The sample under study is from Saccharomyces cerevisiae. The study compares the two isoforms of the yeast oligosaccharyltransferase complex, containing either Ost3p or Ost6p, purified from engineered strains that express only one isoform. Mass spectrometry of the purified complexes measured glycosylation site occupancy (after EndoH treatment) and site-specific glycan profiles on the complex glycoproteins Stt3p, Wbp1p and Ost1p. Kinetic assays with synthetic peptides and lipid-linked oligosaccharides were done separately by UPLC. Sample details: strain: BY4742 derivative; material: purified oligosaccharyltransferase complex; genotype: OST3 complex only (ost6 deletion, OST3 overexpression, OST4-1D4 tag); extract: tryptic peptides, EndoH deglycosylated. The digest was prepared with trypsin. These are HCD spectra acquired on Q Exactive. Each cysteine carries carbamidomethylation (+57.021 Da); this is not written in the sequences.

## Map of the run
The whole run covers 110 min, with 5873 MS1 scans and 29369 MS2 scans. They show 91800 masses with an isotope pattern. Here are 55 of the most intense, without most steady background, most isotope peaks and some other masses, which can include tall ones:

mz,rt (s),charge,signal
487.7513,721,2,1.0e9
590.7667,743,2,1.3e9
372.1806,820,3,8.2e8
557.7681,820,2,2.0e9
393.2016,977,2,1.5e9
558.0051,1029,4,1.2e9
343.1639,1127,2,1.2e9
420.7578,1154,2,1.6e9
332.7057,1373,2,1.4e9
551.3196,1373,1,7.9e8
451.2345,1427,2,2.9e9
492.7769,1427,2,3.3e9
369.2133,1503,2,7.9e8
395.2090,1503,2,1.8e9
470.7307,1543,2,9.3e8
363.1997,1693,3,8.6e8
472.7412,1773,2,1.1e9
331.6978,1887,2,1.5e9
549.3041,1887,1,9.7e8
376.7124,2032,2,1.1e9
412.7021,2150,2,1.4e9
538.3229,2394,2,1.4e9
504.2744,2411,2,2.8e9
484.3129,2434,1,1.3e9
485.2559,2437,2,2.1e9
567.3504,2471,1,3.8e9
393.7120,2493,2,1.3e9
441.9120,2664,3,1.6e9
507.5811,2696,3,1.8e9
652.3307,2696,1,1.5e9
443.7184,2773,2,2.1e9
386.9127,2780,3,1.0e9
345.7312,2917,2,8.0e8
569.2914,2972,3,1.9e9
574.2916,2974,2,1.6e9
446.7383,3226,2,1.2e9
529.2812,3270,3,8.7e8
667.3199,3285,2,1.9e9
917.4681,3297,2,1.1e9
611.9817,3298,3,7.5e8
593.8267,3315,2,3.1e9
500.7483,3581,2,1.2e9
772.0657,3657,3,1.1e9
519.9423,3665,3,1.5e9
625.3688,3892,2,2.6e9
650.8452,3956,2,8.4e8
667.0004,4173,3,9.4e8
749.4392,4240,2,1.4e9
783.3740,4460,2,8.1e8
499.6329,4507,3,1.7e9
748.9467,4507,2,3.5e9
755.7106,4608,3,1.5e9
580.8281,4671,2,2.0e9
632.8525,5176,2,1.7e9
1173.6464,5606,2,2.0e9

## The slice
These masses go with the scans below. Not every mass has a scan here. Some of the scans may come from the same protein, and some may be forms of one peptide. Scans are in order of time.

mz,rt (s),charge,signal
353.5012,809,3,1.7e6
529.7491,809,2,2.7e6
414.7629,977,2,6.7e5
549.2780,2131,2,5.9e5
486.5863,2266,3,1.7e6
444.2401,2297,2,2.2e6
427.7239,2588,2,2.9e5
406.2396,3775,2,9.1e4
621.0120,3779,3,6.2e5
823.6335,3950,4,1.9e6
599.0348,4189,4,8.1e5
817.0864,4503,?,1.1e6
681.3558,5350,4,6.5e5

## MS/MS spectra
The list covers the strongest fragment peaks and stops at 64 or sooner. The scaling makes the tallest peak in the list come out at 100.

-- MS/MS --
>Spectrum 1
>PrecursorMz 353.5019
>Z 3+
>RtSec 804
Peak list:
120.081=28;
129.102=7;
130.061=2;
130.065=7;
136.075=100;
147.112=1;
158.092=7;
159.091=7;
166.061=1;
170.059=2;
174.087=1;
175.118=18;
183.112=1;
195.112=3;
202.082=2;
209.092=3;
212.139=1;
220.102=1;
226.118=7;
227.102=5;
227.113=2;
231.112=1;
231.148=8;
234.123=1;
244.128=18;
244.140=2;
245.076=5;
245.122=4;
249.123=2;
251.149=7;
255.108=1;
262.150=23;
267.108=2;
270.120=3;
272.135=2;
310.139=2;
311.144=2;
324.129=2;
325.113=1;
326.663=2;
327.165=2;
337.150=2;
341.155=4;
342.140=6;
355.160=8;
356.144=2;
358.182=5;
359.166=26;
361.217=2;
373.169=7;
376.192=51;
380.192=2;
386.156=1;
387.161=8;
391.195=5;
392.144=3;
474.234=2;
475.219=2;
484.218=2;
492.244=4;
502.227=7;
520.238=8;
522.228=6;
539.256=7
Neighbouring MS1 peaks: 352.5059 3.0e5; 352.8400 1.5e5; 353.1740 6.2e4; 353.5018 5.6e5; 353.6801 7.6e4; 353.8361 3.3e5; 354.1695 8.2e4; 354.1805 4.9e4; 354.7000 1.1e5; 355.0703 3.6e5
Leading candidate: KDEFYNSR (99%)
What each peak is: 120.081 = immonium F, 136.075 = immonium Y, 158.092 = y1-NH3, 174.087 = int NS-CO, 175.118 = y1, 202.082 = int NS, 226.118 = b2-H2O, 227.102 = b2-NH3, 244.128 = b2, 244.140 = y2-H2O, 245.076 = int DE, 245.122 = y2-NH3, 262.150 = y2, 355.160 = b3-H2O, 356.144 = b3-NH3, 358.182 = y3-H2O, 359.166 = y3-NH3, 373.169 = b3, 376.192 = y3, 392.144 = int DEF, 492.244 = a4, 502.227 = b4-H2O, 520.238 = b4, 522.228 = y4-NH3, 539.256 = y4

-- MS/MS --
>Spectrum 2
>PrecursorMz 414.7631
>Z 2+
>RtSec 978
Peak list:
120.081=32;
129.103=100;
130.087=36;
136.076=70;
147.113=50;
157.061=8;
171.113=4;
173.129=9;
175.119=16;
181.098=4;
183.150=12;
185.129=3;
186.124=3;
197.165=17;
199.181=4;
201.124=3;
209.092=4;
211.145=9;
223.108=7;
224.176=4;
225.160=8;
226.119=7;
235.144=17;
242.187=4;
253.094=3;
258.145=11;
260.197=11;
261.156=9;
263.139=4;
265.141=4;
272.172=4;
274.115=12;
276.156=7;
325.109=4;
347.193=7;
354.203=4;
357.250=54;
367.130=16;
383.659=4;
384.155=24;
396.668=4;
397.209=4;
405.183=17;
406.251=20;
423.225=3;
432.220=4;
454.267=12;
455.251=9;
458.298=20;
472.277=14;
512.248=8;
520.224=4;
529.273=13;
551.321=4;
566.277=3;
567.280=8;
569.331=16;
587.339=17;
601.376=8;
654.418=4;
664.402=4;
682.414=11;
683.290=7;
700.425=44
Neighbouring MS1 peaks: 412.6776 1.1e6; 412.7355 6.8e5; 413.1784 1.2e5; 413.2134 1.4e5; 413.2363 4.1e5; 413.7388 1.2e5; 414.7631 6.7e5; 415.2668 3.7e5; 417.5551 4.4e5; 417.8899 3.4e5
Leading candidate: KLETPLK (99%)
What each peak is: 129.103 = y1-H2O, 130.087 = y1-NH3, 147.113 = y1, 224.176 = b2-H2O, 225.160 = b2-NH3, 242.187 = b2, 260.197 = y2, 354.203 = b3-NH3, 357.250 = y3, 406.251 = precursor-NH3++, 454.267 = b4-H2O, 455.251 = b4-NH3, 458.298 = y4, 472.277 = b4, 551.321 = b5-H2O, 569.331 = b5, 587.339 = y5, 654.418 = a6, 664.402 = b6-H2O, 682.414 = b6, 700.425 = y6

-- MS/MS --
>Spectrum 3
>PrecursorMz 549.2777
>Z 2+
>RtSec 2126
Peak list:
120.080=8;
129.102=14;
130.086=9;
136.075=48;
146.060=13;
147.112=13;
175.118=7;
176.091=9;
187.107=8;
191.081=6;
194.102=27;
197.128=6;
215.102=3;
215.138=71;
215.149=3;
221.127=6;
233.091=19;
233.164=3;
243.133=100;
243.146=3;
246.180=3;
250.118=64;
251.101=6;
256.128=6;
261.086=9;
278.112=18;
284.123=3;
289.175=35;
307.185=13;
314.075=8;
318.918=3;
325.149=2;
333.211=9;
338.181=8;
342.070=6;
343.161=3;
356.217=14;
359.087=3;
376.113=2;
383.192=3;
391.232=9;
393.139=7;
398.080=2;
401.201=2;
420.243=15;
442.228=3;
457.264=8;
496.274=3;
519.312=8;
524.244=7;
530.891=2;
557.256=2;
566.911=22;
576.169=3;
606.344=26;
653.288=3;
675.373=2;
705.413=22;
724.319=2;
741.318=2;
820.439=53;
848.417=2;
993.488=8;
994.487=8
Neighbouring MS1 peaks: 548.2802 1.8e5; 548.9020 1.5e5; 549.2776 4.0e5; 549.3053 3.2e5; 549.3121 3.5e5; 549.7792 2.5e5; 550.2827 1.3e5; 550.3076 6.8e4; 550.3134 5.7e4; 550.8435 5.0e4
Leading candidate: NYDVSVSSVK (99%)
What each peak is: 129.102 = y1-H2O, 130.086 = y1-NH3, 136.075 = immonium Y, 147.112 = y1, 246.180 = y2, 250.118 = a2, 261.086 = b2-NH3, 278.112 = b2, 333.211 = y3, 376.113 = b3-NH3, 393.139 = b3, 401.201 = int DVSV, 420.243 = y4, 519.312 = y5, 606.344 = y6, 705.413 = y7, 820.439 = y8

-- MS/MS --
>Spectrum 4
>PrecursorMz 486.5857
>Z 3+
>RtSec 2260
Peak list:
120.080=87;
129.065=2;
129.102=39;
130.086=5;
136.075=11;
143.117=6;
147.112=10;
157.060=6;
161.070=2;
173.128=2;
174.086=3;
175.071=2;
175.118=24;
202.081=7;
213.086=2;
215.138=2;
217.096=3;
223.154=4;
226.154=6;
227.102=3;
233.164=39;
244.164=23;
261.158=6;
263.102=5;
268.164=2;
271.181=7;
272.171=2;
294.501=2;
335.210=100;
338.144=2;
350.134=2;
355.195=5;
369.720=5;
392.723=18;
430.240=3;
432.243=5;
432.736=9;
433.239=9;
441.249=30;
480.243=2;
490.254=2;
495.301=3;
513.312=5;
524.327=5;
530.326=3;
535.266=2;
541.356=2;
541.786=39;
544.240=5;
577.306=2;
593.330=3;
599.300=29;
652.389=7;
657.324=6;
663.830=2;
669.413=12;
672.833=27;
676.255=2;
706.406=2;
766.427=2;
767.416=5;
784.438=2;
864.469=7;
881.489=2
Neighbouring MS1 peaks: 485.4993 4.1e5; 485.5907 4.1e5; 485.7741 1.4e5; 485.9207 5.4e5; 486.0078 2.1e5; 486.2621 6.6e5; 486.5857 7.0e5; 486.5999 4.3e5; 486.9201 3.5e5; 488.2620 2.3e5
Leading candidate: IFDSNPN(deam)GAPLRR (90%)
What each peak is: 120.080 = immonium F, 129.065 = int GA, 174.086 = int SN-CO, 175.118 = y1, 202.081 = int SN, 213.086 = int PN(deam), 233.164 = a2, 261.158 = b2, 263.102 = int FD, 271.181 = y4++, 335.210 = y6++, 350.134 = int FDS, 392.723 = y7++, 432.736 = y8-NH3++, 433.239 = y8-NH3++ iso1, 441.249 = y8++, 524.327 = y4-NH3, 541.356 = y4, 541.786 = y10++, 599.300 = y11++, 652.389 = y6-NH3, 663.830 = y12-H2O++, 669.413 = y6, 672.833 = y12++, 767.416 = y7-NH3, 784.438 = y7, 864.469 = y8-NH3, 881.489 = y8

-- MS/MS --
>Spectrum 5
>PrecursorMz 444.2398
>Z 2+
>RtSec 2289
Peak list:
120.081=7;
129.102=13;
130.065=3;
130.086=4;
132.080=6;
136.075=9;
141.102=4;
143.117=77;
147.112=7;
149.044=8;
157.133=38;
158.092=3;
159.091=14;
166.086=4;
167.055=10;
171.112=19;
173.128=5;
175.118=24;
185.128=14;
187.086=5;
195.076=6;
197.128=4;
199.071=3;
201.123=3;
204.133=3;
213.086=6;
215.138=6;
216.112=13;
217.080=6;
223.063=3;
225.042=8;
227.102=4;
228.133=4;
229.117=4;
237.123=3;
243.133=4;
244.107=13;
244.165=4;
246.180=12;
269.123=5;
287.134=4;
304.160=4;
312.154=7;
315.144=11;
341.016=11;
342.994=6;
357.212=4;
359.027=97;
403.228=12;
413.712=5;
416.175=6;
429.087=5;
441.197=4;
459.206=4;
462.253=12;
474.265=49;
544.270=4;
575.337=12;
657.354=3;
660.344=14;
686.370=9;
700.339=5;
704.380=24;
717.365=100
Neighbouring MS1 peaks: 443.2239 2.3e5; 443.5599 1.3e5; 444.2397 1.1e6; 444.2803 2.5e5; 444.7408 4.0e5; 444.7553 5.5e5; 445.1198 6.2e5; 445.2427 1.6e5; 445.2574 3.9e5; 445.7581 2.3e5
Leading candidate: AVGWAVER (99%)
What each peak is: 143.117 = a2, 158.092 = y1-NH3, 159.091 = immonium W, 171.112 = b2, 175.118 = y1, 201.123 = int VE-CO, 216.112 = int GW-CO, 228.133 = b3, 229.117 = int VE, 244.107 = int GW, 287.134 = y2-NH3, 304.160 = y2, 315.144 = int GWA, 403.228 = y3, 474.265 = y4, 660.344 = y5, 700.339 = y6-NH3, 717.365 = y6

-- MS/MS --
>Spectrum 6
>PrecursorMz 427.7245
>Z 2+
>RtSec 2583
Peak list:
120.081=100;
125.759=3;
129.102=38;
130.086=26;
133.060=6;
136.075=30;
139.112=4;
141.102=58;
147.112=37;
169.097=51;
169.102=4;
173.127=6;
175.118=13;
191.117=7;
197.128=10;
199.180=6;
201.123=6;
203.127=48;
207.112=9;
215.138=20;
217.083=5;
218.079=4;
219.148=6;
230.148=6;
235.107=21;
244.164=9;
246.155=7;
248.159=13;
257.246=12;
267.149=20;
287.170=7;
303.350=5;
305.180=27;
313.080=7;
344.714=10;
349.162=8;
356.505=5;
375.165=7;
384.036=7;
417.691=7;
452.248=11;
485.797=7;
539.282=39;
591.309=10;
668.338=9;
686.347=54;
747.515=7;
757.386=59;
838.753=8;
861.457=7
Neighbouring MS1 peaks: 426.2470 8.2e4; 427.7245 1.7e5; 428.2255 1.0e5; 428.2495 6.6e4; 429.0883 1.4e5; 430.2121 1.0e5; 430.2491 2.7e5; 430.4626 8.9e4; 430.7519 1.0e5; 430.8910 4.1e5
Leading candidate: PAFSFGTK (99%)
What each peak is: 120.081 = immonium F, 129.102 = y1-H2O, 130.086 = y1-NH3, 141.102 = a2, 147.112 = y1, 169.097 = b2, 207.112 = int FS-CO, 230.148 = y2-H2O, 235.107 = int FS, 248.159 = y2, 287.170 = y3-H2O, 305.180 = y3, 452.248 = y4, 539.282 = y5, 668.338 = y6-H2O, 686.347 = y6, 757.386 = y7

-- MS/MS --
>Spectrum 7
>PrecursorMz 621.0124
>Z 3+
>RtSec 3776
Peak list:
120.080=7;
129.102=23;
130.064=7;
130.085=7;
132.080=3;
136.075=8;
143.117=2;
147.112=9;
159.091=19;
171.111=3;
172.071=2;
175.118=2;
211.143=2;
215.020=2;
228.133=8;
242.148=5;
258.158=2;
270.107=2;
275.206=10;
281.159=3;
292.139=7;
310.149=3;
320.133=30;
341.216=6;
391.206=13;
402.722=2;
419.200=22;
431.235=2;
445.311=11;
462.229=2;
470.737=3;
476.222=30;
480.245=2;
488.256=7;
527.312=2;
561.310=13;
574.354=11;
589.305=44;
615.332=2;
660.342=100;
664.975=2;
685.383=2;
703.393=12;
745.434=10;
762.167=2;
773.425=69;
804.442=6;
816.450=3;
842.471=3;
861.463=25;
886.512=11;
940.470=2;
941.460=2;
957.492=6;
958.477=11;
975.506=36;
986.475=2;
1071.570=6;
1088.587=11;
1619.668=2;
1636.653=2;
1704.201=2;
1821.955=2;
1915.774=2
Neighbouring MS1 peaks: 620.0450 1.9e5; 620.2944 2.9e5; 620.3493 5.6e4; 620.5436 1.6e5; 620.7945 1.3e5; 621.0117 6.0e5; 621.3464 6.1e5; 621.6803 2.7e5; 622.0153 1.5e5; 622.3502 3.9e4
Leading candidate: (pyro)-QAHVGIALLNGTEEGLKK (99%)
What each peak is: 129.102 = y1-H2O, 130.085 = y1-NH3, 143.117 = int GI-CO, 147.112 = y1, 171.111 = int GI, 172.071 = int NG, 228.133 = int LN, 242.148 = int GIA, 275.206 = y2, 292.139 = a3, 320.133 = b3, 341.216 = int LLN, 391.206 = a4, 402.722 = y7++, 419.200 = b4, 431.235 = y8++, 445.311 = y4, 476.222 = b5, 488.256 = y9++, 561.310 = a6, 574.354 = y5, 589.305 = b6, 615.332 = precursor-NH3+++, 660.342 = b7, 685.383 = y6-H2O, 703.393 = y6, 745.434 = a8, 773.425 = b8, 804.442 = y7, 861.463 = y8, 886.512 = b9, 957.492 = y9-H2O, 958.477 = y9-NH3, 975.506 = y9, 1071.570 = y10-NH3, 1088.587 = y10

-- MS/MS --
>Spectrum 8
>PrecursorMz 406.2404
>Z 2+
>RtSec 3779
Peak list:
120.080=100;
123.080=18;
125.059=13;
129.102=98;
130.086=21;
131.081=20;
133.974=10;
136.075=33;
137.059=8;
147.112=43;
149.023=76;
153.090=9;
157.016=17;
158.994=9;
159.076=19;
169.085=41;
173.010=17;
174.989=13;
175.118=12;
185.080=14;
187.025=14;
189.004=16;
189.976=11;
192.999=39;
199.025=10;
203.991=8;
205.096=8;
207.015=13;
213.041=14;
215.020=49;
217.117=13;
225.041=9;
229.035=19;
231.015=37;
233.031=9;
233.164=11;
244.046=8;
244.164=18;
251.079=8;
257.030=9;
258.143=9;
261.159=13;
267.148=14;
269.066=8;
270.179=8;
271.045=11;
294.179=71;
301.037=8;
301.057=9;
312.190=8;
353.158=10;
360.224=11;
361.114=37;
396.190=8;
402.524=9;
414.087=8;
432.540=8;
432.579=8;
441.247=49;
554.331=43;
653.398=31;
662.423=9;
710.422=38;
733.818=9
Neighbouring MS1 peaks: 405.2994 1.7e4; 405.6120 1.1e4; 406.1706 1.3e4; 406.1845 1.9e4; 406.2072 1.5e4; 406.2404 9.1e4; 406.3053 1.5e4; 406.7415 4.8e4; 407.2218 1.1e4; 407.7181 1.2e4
Leading candidate: TGVLFFK (99%)
What each peak is: 120.080 = immonium F, 129.102 = y1-H2O, 130.086 = y1-NH3, 131.081 = a2, 147.112 = y1, 159.076 = b2, 258.143 = b3, 270.179 = int GVL, 294.179 = y2, 360.224 = int VLF, 441.247 = y3, 554.331 = y4, 653.398 = y5, 710.422 = y6

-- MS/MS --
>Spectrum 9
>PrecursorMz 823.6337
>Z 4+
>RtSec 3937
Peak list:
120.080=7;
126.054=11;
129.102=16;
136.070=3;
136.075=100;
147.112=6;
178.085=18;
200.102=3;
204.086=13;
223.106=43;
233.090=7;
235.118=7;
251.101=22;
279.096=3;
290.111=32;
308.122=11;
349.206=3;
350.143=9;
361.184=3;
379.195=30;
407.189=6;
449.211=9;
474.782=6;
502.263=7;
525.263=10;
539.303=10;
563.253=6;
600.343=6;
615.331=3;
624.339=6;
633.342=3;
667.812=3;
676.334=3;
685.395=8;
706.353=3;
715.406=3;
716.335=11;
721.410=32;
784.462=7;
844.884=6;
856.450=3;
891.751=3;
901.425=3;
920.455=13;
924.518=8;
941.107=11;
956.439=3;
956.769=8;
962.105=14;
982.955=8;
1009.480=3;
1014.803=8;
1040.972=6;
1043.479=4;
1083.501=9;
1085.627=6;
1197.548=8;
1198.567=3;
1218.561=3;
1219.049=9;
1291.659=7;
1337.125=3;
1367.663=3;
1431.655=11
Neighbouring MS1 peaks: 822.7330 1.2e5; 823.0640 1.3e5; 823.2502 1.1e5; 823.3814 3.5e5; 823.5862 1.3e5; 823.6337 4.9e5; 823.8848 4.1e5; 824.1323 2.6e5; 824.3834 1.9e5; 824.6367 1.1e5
Leading candidate: YSGVPDHVNLEDYIEQPHNYPTM(ox)QNSVK selected as M+1 (85%); else other (15%)
What each peak is: 129.102 = y1-H2O, 136.075 = immonium Y, 147.112 = y1, 223.106 = a2, 233.090 = b2-H2O, 235.118 = int PH, 251.101 = b2, 279.096 = int DY, 290.111 = b3-H2O, 308.122 = b3, 350.143 = int PDH, 379.195 = a4, 407.189 = b4, 449.211 = int VPDH, 563.253 = int PDHVN, 667.812 = y11++, 676.334 = int PDHVNL, 716.335 = y12++, 844.884 = y14++, 856.450 = y8-CH4SO, 901.425 = y15++, 962.105 = y24+++, 982.955 = y16++, 1083.501 = y9, 1197.548 = y10, 1218.561 = y20++, 1367.663 = y12-CH4SO, 1431.655 = y12

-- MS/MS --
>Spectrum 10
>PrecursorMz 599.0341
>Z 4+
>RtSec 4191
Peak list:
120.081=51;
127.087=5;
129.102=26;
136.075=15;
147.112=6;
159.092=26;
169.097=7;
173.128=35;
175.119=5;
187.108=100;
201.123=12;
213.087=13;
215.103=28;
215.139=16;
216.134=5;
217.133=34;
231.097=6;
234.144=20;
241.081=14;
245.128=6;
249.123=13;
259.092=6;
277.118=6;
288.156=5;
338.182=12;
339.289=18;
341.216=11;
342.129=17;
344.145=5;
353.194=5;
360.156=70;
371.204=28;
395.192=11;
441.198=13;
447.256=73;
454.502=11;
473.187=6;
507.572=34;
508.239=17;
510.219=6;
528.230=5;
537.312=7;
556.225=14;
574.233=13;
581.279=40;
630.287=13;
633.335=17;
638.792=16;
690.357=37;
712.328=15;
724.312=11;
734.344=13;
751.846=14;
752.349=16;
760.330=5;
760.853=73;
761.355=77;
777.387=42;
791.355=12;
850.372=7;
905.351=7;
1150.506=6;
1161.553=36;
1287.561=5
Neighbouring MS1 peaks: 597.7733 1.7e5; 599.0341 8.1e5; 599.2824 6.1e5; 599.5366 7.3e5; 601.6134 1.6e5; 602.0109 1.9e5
Leading candidate: DVEETVSIPFDPSKDTFDHSK (99%)
What each peak is: 120.081 = immonium F, 129.102 = y1-H2O, 147.112 = y1, 173.128 = int TV-CO, 187.108 = a2, 201.123 = int TV, 213.087 = int DP, 215.103 = b2, 216.134 = y2-H2O, 217.133 = int PF-CO, 231.097 = int ET, 234.144 = y2, 241.081 = int EE-H2O, 245.128 = int PF, 249.123 = int TF, 259.092 = int EE, 288.156 = int TVS, 344.145 = b3, 353.194 = y3-H2O, 360.156 = int PFD, 371.204 = y3, 473.187 = b4, 507.572 = y13+++, 556.225 = b5-H2O, 574.233 = b5, 581.279 = y10++, 638.792 = y11++, 712.328 = y12++, 734.344 = y6, 751.846 = y13-H2O++, 752.349 = y13-H2O++ iso1, 760.330 = b7, 760.853 = y13++, 761.355 = y13++ iso1, 1161.553 = y10

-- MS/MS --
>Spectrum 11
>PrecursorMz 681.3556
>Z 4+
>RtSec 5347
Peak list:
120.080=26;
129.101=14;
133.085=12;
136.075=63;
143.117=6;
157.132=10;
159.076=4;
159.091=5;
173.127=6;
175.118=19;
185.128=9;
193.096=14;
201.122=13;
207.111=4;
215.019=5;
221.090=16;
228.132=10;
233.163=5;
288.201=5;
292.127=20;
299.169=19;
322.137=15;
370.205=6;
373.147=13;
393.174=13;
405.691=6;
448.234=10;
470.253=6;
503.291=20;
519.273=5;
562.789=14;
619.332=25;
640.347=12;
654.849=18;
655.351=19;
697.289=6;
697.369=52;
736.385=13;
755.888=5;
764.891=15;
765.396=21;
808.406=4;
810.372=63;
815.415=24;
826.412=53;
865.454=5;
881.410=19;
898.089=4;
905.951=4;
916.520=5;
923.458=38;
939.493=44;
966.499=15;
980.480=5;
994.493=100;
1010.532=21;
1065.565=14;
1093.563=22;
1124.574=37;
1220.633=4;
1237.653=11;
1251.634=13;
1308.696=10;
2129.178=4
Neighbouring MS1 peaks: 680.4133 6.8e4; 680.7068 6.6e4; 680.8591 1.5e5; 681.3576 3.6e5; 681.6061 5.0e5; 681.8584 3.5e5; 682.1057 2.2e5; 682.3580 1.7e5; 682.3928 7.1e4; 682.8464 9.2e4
Leading candidate: LFDRYDIAVTGYALNALEGHSQLR (99%)
What each peak is: 120.080 = immonium F, 136.075 = immonium Y, 157.132 = int IA-CO, 159.076 = int TG, 173.127 = int VT-CO, 175.118 = y1, 185.128 = int IA, 193.096 = int GY-CO, 201.122 = int VT, 221.090 = int GY, 228.132 = int LN, 233.163 = a2, 288.201 = y2, 292.127 = int GYA, 299.169 = int ALN, 322.137 = int TGY, 370.205 = int ALNA, 393.174 = int TGYA, 405.691 = b6++, 470.253 = y8++, 503.291 = y4, 562.789 = y10++, 619.332 = y11++, 640.347 = y5, 654.849 = y12++, 655.351 = y12++ iso1, 697.369 = y6, 736.385 = y13++, 755.888 = y14-H2O++, 764.891 = y14++, 765.396 = y14++ iso1, 808.406 = y7-H2O, 810.372 = b6, 815.415 = y15++, 826.412 = y7, 923.458 = b7, 939.493 = y8, 966.499 = a8, 994.493 = b8, 1010.532 = y9, 1065.565 = a9, 1093.563 = b9, 1124.574 = y10, 1220.633 = y11-NH3, 1237.653 = y11, 1251.634 = b11, 1308.696 = y12

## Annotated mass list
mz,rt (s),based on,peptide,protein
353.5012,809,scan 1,KDEFYNSR,VAC7
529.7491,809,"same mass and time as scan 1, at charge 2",KDEFYNSR,VAC7
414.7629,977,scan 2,KLETPLK,VAC7
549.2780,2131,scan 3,NYDVSVSSVK,VAC7
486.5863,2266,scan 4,IFDSNPN(deam)GAPLRR,VAC7
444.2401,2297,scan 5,AVGWAVER,SPF1
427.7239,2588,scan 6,PAFSFGTK,NSP1
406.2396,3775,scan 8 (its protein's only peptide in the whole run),TGVLFFK,MNT2 (rests on one peptide)
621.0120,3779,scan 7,(pyro)-QAHVGIALLNGTEEGLKK,SPF1
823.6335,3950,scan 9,YSGVPDHVNLEDYIEQPHNYPTM(ox)QNSVK selected as M+1,VAC7
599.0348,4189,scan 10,DVEETVSIPFDPSKDTFDHSK,SPF1
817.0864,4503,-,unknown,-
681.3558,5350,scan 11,LFDRYDIAVTGYALNALEGHSQLR,SPF1

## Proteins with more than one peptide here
- Scans 1, 2, 3, 4 and 9: 5 peptides of Vacuolar segregation protein 7 (VAC7, P53950). These scans cover residues 675-723, 1047-1053 and 1062-1071 of its 1165 residues.
- Scans 5, 7, 10 and 11: 4 peptides of Endoplasmic reticulum transmembrane helix translocase (SPF1, P39986). These scans cover residues 555-562, 736-780 and 826-843 of its 1215 residues.